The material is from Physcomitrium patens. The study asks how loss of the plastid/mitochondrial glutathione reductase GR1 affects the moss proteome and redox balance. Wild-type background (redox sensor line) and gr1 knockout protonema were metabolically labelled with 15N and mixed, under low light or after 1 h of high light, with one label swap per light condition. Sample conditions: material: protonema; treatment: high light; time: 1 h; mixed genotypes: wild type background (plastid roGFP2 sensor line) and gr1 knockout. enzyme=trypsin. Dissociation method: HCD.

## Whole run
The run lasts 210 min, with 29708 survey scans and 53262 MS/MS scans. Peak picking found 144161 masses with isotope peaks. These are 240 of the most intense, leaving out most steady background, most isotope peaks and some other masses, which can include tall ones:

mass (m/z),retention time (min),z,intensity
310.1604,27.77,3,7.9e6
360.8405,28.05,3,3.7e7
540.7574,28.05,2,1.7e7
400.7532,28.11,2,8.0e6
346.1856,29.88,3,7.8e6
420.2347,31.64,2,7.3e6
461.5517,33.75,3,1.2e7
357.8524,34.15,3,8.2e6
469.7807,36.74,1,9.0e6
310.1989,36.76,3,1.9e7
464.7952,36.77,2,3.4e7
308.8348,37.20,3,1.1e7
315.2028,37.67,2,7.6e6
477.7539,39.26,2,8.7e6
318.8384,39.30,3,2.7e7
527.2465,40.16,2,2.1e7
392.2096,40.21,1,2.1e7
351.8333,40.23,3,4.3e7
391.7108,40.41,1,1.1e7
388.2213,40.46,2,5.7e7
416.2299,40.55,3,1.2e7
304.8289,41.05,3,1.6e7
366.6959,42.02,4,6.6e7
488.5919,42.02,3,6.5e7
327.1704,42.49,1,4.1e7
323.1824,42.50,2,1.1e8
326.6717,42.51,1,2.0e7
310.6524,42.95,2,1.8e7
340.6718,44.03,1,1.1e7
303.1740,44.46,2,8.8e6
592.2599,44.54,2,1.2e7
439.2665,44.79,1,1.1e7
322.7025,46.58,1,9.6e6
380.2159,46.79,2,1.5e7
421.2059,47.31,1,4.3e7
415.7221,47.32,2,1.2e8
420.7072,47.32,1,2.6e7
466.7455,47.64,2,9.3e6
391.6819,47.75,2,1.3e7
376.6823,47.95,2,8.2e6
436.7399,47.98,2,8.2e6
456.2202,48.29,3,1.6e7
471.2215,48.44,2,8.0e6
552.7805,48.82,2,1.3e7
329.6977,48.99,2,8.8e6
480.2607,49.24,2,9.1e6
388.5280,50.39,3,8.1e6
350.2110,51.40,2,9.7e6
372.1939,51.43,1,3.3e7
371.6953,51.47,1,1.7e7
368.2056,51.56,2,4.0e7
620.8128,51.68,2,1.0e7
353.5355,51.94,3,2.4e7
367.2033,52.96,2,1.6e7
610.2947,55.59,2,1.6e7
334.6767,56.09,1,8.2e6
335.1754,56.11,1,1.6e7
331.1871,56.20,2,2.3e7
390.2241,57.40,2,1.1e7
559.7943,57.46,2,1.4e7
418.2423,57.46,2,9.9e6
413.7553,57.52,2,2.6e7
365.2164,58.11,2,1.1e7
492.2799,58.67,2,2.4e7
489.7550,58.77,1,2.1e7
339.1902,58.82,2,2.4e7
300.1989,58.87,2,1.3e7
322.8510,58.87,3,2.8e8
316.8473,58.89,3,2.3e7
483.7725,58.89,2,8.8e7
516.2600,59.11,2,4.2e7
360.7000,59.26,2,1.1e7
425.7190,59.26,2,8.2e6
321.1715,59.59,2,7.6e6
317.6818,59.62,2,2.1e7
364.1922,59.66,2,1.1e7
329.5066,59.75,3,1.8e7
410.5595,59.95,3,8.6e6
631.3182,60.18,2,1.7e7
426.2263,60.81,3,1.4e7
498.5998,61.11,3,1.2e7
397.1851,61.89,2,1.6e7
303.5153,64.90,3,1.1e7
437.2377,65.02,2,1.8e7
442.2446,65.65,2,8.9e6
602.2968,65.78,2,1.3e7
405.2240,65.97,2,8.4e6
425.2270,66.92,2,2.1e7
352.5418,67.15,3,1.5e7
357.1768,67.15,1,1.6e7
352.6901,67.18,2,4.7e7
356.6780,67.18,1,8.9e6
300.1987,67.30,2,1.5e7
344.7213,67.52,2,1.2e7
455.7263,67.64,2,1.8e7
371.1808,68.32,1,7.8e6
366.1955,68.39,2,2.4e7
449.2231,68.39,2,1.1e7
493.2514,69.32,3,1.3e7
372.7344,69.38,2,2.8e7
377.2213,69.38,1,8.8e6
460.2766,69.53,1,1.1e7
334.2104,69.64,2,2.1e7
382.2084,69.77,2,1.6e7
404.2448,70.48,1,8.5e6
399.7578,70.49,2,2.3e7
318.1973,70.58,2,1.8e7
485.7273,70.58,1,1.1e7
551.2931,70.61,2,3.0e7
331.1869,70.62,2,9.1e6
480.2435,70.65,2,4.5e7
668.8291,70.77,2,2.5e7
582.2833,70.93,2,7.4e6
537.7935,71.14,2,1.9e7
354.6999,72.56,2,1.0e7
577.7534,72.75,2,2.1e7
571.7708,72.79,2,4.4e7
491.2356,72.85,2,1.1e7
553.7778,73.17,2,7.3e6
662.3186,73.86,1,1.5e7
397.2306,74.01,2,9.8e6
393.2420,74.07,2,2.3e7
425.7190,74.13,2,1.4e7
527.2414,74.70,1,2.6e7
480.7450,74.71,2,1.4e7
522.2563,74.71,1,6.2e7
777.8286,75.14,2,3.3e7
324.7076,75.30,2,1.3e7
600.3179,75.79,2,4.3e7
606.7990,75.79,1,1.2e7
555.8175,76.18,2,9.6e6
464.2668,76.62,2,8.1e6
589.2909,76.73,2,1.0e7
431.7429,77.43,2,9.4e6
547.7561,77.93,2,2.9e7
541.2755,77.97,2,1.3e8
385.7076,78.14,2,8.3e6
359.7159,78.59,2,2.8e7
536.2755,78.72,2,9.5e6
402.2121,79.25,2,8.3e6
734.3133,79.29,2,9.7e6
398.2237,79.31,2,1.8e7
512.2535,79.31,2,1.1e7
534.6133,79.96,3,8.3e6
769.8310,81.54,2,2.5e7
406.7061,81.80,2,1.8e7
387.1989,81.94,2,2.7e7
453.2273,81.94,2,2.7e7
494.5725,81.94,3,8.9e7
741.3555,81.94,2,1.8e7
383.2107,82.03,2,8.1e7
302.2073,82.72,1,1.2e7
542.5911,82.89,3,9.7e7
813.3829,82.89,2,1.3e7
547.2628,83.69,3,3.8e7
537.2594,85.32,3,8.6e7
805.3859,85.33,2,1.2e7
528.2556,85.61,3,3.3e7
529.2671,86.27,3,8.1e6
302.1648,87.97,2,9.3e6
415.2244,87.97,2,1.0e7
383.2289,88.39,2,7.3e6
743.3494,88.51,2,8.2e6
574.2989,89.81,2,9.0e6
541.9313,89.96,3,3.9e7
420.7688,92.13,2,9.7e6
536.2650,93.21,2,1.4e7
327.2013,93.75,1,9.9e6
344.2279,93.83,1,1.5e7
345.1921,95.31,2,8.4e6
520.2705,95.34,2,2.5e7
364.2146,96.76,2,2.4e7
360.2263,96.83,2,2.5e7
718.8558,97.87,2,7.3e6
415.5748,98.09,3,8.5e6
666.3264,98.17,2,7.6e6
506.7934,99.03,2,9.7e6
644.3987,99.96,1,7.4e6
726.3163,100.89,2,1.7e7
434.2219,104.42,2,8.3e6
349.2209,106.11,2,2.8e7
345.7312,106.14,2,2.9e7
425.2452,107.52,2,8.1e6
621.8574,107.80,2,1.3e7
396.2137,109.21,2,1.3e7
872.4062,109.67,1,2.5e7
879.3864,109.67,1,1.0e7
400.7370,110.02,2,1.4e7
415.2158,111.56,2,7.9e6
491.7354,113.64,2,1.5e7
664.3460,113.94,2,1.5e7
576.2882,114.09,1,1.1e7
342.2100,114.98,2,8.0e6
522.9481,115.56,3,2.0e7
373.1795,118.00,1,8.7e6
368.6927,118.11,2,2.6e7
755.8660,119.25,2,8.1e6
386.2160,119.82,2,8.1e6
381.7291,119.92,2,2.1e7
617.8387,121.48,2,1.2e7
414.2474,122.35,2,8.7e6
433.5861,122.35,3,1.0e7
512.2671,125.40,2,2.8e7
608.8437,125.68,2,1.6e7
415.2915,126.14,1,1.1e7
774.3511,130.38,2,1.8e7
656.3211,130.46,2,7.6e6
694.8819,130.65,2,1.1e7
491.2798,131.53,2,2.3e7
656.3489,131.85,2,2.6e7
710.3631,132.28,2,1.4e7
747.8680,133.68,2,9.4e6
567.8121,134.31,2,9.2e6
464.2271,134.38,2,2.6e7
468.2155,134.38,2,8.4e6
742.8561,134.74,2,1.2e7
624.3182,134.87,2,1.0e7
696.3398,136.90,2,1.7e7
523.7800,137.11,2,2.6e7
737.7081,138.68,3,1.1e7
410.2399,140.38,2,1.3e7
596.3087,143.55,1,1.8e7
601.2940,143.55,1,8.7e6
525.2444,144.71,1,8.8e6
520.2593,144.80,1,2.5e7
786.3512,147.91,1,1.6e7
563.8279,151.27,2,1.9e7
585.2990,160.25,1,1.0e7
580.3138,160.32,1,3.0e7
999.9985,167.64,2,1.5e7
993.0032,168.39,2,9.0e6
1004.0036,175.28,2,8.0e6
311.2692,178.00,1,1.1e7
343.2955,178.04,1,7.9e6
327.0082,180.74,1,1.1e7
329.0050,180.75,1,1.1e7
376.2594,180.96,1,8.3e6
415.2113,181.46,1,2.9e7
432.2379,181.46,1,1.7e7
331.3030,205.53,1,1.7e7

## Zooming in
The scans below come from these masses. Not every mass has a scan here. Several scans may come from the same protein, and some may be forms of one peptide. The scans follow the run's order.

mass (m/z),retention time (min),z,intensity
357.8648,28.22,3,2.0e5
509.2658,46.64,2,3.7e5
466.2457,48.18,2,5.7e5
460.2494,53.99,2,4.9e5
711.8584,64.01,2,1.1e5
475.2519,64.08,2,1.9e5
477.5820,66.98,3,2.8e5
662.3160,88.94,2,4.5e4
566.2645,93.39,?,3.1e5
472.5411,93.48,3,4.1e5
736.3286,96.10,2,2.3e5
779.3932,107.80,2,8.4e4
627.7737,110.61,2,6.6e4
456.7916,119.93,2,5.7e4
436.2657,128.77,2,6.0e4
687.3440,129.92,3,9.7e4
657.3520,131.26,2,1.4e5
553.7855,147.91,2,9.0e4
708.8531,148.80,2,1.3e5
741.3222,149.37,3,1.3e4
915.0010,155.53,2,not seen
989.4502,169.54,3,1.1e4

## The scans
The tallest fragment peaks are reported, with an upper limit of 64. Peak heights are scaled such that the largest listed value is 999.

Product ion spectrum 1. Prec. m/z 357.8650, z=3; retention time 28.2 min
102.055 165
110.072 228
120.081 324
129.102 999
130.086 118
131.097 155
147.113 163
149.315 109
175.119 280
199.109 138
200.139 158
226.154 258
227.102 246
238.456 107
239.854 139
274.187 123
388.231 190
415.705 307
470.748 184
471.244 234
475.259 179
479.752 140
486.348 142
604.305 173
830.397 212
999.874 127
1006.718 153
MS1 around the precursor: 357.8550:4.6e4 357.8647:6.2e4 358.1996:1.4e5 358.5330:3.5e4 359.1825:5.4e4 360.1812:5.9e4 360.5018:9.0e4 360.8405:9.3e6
Annotated peaks:
y1 +R: 175.119
y2 +V: 274.187
y3 +N: 388.231
y4 +S: 475.259
y5 +E: 604.305
y7 +PE: 830.397
y7++: 415.705
y8++ +K: 479.752
y8-H2O++: 470.748
y8-NH3++: 471.244
immonium E: 102.055
Best hit: IKPEESNVR (firm)

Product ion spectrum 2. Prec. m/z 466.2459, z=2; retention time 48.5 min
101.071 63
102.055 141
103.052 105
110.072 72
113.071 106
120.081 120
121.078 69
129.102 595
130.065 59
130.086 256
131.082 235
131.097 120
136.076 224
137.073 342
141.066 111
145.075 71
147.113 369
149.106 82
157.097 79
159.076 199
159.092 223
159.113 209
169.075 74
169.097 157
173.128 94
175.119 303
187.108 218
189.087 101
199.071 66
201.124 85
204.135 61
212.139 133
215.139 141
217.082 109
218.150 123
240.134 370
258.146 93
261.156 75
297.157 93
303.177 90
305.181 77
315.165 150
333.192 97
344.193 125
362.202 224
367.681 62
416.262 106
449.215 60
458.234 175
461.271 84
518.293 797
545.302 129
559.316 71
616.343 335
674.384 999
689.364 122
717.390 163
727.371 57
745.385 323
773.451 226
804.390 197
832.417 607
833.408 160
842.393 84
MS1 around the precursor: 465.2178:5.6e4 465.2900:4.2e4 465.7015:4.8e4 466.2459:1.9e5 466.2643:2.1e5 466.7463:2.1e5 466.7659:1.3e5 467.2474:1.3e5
Annotated peaks:
y1 +R: 175.119
y2 +Q: 303.177
y3 +L: 416.262
y4 +E: 545.302
y5 +A: 616.343
y6 +E: 745.385
y7 +S: 832.417
b2 +VS: 187.108
y6-H2O: 727.371
b2-H2O: 169.097
a2: 159.113
immonium Q: 101.071
immonium E: 102.055
Best hit: VSEAELQR (firm)
Probably co-isolated: GTVGVGVGSAK (2+, m/z 466.26): y1 147.113, b2 159.076, y2 218.150, b3 258.146, y3 305.181, b4 315.165, y4 362.202, y5 461.271, y6 518.293, y8 674.384, y9 773.451

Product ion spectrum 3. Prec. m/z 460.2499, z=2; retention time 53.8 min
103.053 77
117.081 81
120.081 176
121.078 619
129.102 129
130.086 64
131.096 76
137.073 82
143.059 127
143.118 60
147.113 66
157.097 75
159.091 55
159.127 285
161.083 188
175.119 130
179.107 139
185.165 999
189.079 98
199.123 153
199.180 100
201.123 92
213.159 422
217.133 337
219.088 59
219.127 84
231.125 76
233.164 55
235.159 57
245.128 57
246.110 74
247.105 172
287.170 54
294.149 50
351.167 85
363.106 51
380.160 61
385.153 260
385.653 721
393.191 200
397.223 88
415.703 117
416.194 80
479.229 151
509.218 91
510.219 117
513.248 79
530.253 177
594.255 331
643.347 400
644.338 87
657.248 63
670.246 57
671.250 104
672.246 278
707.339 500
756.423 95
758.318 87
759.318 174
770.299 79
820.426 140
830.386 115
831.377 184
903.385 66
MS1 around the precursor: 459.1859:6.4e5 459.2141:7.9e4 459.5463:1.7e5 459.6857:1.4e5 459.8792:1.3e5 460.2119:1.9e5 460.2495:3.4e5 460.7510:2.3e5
Annotated peaks:
y1 +K: 147.113
y2 +M[Oxidation]: 294.149
y3 +G: 351.167
y4 +Q: 479.229
y5 +D: 594.255
y6 +I: 707.339
y7 +L: 820.426
b2 +VL: 213.159
y1-H2O: 129.102
y1-NH3: 130.086
y3-CH4SO: 287.170
y5-CH4SO: 530.253
y7-CH4SO: 756.423
a2: 185.165
Best hit: VLIDQGM[Oxidation]K (firm)

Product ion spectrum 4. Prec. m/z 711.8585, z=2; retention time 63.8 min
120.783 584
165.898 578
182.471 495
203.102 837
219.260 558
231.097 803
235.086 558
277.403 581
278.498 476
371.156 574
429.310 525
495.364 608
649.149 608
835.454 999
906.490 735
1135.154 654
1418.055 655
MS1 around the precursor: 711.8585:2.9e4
Annotated peaks:
y9: 835.454
y10 +A: 906.490
b2 +TE: 231.097
b4-H2O: 371.156
a2: 203.102
Best hit: TESAQASSSGGLLSK (tentative)

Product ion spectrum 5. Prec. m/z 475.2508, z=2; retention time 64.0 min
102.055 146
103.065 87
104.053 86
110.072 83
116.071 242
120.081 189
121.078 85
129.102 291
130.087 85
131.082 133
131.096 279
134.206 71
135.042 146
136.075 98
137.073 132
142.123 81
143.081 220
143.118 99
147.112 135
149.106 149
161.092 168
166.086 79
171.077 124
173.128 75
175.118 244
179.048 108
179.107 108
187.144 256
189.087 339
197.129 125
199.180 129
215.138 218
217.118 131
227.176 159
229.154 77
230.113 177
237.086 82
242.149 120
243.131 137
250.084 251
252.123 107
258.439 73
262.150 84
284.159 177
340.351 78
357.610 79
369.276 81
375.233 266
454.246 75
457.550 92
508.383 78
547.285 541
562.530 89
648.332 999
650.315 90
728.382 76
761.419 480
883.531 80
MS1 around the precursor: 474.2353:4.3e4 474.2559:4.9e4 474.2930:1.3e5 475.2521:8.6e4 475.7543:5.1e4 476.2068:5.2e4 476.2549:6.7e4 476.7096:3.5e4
Annotated peaks:
y1 +R: 175.118
y2 +S: 262.150
y3 +L: 375.233
y5 +GD: 547.285
y6 +T: 648.332
y7 +I: 761.419
b2 +ST: 189.087
b2-H2O: 171.077
b3-H2O: 284.159
a2: 161.092
Best hit: STITGDLSR (firm)

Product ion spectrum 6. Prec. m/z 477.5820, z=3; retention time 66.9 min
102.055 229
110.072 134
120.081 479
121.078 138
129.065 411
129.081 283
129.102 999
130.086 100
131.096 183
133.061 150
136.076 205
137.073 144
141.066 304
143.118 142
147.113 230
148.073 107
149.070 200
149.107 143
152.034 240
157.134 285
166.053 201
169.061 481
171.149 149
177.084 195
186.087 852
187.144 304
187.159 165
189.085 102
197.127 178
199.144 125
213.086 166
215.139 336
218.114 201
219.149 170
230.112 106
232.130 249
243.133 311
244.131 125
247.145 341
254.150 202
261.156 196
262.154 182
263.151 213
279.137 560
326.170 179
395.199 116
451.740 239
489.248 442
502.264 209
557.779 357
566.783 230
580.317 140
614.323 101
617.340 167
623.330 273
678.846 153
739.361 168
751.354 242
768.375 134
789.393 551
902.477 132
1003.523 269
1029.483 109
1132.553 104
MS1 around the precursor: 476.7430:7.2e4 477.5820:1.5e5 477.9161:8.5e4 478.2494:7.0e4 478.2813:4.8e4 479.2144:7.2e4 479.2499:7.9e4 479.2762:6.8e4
Annotated peaks:
y1 +K: 147.113
y5: 489.248
y6 +K: 617.340
y8 +GD: 789.393
y8++: 395.199
y9 +L: 902.477
y9++: 451.740
y10 +T: 1003.523
y10++: 502.264
y11 +E: 1132.553
y11++: 566.783
y12++ +I: 623.330
b2 +GQ: 186.087
y1-H2O: 129.102
y1-NH3: 130.086
y11-H2O++: 557.779
y12-H2O++: 614.323
y13-NH3++: 678.846
b2-NH3: 169.061
immonium E: 102.055
Best hit: GQIETLGDKPGGMK (firm)

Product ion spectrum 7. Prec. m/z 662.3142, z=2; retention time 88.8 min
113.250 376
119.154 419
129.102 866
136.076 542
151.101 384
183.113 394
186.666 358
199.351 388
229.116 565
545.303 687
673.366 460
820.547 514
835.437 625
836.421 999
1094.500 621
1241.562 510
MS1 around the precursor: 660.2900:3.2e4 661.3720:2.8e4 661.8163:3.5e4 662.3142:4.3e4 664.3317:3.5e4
Annotated peaks:
y4: 545.303
y5 +Q: 673.366
y6 +Y: 836.421
y8 +EE: 1094.500
b2 +LD: 229.116
immonium Y: 136.076
Best hit: LDEEYQQELR with an M+1 precursor (good)

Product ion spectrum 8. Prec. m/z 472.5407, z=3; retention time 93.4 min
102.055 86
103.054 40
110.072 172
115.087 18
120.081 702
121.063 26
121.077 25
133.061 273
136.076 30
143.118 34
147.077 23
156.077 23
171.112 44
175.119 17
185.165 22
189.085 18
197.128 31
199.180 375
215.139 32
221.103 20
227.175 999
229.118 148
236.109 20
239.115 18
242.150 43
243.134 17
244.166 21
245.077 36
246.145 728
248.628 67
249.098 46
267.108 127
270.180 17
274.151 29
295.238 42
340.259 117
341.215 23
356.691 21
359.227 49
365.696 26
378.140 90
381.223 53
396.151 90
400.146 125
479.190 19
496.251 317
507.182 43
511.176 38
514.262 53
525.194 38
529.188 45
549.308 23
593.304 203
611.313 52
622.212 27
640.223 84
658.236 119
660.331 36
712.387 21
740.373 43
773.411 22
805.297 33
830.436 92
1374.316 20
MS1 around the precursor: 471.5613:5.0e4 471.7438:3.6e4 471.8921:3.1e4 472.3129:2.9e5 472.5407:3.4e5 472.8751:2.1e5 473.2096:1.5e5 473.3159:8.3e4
Annotated peaks:
y3 +HED: 400.146
y4 +E: 529.188
y5 +E: 658.236
y6 +F: 805.297
b2 +EL: 243.134
b4 +RD: 514.262
b5 +P: 611.313
y2-H2O: 245.077
y4-H2O: 511.176
y5-H2O: 640.223
b3-H2O: 381.223
b4-H2O: 496.251
b4-H2O++: 248.628
b5-H2O: 593.304
b6-H2O: 740.373
a1: 102.055
a2: 215.139
internal EEH-H2O: 378.140
internal EEH: 396.151
internal EEHE: 525.194
immonium H: 110.072
immonium F: 120.081
Best hit: ELRDPFEEHED (firm)

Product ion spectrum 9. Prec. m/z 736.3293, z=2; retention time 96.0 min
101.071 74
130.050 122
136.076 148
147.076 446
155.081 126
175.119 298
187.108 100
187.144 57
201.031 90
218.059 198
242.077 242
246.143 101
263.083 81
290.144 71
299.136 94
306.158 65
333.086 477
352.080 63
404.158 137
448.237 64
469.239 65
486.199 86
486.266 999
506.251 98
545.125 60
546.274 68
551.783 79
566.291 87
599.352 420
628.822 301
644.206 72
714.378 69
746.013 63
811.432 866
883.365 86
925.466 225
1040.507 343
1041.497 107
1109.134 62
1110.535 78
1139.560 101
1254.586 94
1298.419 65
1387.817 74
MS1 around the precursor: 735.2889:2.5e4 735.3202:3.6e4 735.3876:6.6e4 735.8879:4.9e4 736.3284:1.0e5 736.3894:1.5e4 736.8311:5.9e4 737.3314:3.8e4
Annotated peaks:
y1 +R: 175.119
y2 +D: 290.144
y4 +PV: 486.266
y5 +I: 599.352
y6 +D: 714.378
y7 +P: 811.432
y8 +N: 925.466
y9 +D: 1040.507
y10 +V: 1139.560
y11 +D: 1254.586
b2 +GC[Carbamidomethyl]: 218.059
b3 +D: 333.086
y4-NH3: 469.239
b6-NH3: 644.206
Best hit: GC[Carbamidomethyl]DVDNPDIPVDR (firm)

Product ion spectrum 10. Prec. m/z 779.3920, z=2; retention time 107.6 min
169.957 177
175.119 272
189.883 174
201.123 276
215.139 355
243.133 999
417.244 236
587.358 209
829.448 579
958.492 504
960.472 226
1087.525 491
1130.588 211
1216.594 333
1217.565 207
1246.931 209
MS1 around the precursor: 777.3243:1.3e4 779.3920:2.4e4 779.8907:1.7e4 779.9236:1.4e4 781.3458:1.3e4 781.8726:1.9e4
Annotated peaks:
y1 +R: 175.119
y3 +IE: 417.244
y5 +AV: 587.358
y8 +GNA: 829.448
y9 +E: 958.492
y10 +E: 1087.525
y11 +E: 1216.594
b2 +LE: 243.133
a2: 215.139
Best hit: LEVEEEGNAAVIER (firm)

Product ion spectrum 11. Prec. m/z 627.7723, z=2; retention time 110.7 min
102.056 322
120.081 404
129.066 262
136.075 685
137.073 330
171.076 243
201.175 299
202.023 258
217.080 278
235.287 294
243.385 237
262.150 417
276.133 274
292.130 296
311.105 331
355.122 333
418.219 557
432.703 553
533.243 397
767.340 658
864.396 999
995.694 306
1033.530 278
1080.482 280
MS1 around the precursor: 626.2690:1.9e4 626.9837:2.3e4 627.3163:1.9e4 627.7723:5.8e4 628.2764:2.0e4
Annotated peaks:
y3 +WGR: 418.219
y4 +D: 533.243
y6 +SF: 767.340
y7 +P: 864.396
y7++: 432.703
b2 +ES: 217.080
a1: 102.056
immonium F: 120.081
Best hit: ESSSPSFDWGR (firm)

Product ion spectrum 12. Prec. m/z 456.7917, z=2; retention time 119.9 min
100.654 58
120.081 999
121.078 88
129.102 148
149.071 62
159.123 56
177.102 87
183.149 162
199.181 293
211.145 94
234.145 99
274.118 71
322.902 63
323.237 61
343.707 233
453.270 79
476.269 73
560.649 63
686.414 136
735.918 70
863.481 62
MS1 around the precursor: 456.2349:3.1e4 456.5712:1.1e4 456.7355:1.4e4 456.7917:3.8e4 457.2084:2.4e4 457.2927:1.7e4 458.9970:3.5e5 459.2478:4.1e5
Annotated peaks:
y2 +SK: 234.145
y4 +IE: 476.269
y6 +PI: 686.414
y6++: 343.707
y1-H2O: 129.102
a2: 199.181
internal PIIE: 453.270
Best hit: LLPIIESK (fair)

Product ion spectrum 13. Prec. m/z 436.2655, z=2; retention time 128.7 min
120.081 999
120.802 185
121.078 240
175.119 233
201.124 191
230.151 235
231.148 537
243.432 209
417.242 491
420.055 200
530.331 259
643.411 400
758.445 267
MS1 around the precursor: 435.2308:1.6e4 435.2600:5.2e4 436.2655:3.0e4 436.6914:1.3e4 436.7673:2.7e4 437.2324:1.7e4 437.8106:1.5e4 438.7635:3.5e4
Annotated peaks:
y1 +R: 175.119
y3 +IE: 417.242
y4 +L: 530.331
y5 +L: 643.411
y6 +D: 758.445
a2: 201.124
Best hit: LDLLIER (good); DLLLLER (speculative)

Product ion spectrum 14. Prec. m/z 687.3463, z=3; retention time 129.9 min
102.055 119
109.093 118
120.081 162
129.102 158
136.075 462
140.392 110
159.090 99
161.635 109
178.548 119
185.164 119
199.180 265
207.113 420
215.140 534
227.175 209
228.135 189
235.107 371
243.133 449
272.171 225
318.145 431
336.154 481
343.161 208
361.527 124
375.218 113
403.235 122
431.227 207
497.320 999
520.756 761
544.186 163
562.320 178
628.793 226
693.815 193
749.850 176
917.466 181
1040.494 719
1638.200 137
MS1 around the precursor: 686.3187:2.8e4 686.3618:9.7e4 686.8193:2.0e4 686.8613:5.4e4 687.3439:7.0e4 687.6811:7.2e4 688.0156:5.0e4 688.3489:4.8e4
Annotated peaks:
y2 +PR: 272.171
y4 +PK: 497.320
y9: 1040.494
y9++: 520.756
y11++ +TD: 628.793
y13++ +LE: 749.850
b2 +AY: 235.107
b3 +T: 336.154
b5 +LL: 562.320
b3-H2O: 318.145
b4-H2O: 431.227
a2: 207.113
internal LL-CO: 199.180
internal TL: 215.140
internal LL: 227.175
internal LE: 243.133
internal PSEDD: 544.186
immonium E: 102.055
immonium Y: 136.075
Best hit: AYTLLLETDPSEDDPKPR (good)

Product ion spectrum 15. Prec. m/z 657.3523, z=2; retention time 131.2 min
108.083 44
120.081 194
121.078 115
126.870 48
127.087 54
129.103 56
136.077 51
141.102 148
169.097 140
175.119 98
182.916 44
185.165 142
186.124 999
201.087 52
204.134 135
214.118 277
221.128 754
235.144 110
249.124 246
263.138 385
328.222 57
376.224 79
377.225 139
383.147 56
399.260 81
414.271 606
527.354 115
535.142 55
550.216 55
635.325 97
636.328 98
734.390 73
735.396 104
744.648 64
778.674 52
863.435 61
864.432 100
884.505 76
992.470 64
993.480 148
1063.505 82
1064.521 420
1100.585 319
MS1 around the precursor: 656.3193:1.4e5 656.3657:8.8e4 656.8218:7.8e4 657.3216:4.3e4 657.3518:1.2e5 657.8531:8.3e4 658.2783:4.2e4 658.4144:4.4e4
Annotated peaks:
y2 +GK: 204.134
y4 +PL: 414.271
y5 +L: 527.354
y8 +DEI: 884.505
y10 +SE: 1100.585
b2 +NV: 214.118
y1-H2O: 129.103
a2: 186.124
Best hit: NVSEDEILPLGK (good)

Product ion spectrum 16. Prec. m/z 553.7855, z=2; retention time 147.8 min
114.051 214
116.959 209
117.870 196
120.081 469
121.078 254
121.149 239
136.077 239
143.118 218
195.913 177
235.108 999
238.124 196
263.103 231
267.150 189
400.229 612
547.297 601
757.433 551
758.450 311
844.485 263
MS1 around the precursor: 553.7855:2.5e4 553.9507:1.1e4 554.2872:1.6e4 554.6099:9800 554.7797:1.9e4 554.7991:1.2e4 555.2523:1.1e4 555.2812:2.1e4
Annotated peaks:
y4: 400.229
y5 +F: 547.297
y7 +PL: 757.433
b2 +DF: 263.103
a2: 235.108
immonium F: 120.081
Best hit: DFSPLFPGAR (good)

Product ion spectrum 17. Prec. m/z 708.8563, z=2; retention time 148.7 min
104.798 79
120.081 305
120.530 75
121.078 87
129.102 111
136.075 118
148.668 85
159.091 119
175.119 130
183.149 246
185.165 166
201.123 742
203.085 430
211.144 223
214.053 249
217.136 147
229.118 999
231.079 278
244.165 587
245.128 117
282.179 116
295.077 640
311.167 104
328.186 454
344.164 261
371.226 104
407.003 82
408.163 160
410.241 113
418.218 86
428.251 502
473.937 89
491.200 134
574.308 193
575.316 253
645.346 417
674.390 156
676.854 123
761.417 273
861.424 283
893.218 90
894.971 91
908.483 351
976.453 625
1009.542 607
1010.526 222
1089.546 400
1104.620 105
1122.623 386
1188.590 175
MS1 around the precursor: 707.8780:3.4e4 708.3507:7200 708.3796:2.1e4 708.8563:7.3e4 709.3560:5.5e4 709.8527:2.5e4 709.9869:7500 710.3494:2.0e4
Annotated peaks:
y1 +R: 175.119
y3 +WG: 418.218
y5 +GV: 574.308
y6 +A: 645.346
y8 +SE: 861.424
y9 +D: 976.453
y10 +I: 1089.546
y11 +V: 1188.590
b2 +DI: 229.118
b3 +V: 328.186
a2: 201.123
immonium W: 159.091
Best hit: DIVIDSEAGVWGR (firm)

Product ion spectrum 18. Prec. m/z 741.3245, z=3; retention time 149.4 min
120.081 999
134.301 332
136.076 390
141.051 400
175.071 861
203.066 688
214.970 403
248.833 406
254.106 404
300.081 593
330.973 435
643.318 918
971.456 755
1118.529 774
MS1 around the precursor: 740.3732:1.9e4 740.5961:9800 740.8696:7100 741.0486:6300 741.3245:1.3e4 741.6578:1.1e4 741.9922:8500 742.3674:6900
Annotated peaks:
y5: 643.318
y9: 971.456
y10 +F: 1118.529
b2 +DS: 203.066
b3-H2O: 300.081
a2: 175.071
immonium F: 120.081
Best hit: DSDESDGGELVFGGVDPDHFK (tentative)

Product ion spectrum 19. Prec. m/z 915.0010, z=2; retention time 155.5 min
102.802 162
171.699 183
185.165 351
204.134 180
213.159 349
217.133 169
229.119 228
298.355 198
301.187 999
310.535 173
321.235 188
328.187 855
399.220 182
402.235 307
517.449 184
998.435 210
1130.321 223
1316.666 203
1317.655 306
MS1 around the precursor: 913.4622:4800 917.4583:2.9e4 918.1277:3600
Annotated peaks:
y2 +GK: 204.134
y3 +P: 301.187
y4 +T: 402.235
b2 +LV: 213.159
b3 +D: 328.187
a2: 185.165
internal DL: 229.119
Best hit: LVDLAC[Carbamidomethyl]EQLTLVATPGK with an M+1 precursor (good)

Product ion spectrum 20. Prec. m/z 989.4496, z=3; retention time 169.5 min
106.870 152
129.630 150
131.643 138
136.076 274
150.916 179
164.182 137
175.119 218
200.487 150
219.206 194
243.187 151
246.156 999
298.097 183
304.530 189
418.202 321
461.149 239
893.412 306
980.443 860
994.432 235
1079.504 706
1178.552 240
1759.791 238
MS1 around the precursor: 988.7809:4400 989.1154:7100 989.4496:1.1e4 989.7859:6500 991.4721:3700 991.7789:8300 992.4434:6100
Annotated peaks: none made
Best hit: no peptide assigned

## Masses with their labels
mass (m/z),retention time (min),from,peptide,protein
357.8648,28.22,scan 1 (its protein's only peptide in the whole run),IKPEESNVR,MICOS complex subunit MIC60 (A0A2K1KWC4) (rests on one peptide)
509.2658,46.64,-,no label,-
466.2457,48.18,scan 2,VSEAELQR,Alpha-MPP (A9SG19)
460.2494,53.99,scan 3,VLIDQGM[Oxidation]K,rps11
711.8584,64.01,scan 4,TESAQASSSGGLLSK (uncertain),"Alpha-MPP (A9SG19), if the peptide is right"
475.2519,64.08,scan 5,STITGDLSR,NAD(P)-binding domain-containing protein (A0A2K1IDM6)
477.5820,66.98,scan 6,GQIETLGDKPGGMK,"Elongation factor G, chloroplastic (A0A2K1JQF3)"
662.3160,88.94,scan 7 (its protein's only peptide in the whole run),LDEEYQQELR with an M+1 precursor,MICOS complex subunit MIC60 (A0A2K1KWC4) (rests on one peptide)
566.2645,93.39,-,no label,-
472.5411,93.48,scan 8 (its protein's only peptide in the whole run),ELRDPFEEHED,psbN (rests on one peptide)
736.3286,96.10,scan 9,GC[Carbamidomethyl]DVDNPDIPVDR,"Elongation factor G, chloroplastic (A0A2K1JQF3)"
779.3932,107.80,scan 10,LEVEEEGNAAVIER,Proteasome subunit alpha type (A9REG6)
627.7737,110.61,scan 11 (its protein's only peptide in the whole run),ESSSPSFDWGR,DUF3054 domain-containing protein (A0A2K1KFQ4) (rests on one peptide)
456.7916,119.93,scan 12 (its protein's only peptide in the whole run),LLPIIESK (uncertain),"FAD-binding PCMH-type domain-containing protein (A9T955), if the peptide is right (rests on one peptide)"
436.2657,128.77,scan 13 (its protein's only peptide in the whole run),LDLLIER,Aminopeptidase (A0A2K1KTQ4) (rests on one peptide)
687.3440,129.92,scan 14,AYTLLLETDPSEDDPKPR,NAD(P)-binding domain-containing protein (A0A2K1IDM6)
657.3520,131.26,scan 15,NVSEDEILPLGK,Alpha/beta hydrolase fold-3 domain-containing protein (A0A7I4DPU3)
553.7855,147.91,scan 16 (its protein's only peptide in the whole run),DFSPLFPGAR,Uncharacterized protein (A9SRN5) (rests on one peptide)
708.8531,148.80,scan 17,DIVIDSEAGVWGR,Alpha/beta hydrolase fold-3 domain-containing protein (A0A7I4DPU3)
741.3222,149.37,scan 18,DSDESDGGELVFGGVDPDHFK (uncertain),"Phytepsin (A0A2K1KF72), if the peptide is right"
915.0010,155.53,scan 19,LVDLAC[Carbamidomethyl]EQLTLVATPGK with an M+1 precursor,Alpha-MPP (A9SG19)
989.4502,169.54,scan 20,no label,-

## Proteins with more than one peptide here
- Scans 1 and 7: 2 peptides of MICOS complex subunit MIC60 (LOC112280180, A0A2K1KWC4). These scans cover residues 169-177 and 503-512 of its 797 residues.
- Scans 2 and 19: 2 peptides of Alpha-MPP (LOC112280315, A9SG19). These scans cover residues 403-427 of its 513 residues. Scan 4 may belong here too.
- Scans 5 and 14: 2 peptides of NAD(P)-binding domain-containing protein (LOC112277312, A0A2K1IDM6). These scans cover residues 282-290 and 412-429 of its 647 residues.
- Scans 6 and 9: 2 peptides of Elongation factor G, chloroplastic (LOC112289622, A0A2K1JQF3). These scans cover residues 379-391 and 718-731 of its 786 residues.
- Scans 15 and 17: 2 peptides of Alpha/beta hydrolase fold-3 domain-containing protein (LOC112282481, A0A7I4DPU3). These scans cover residues 121-133 and 288-299 of its 402 residues.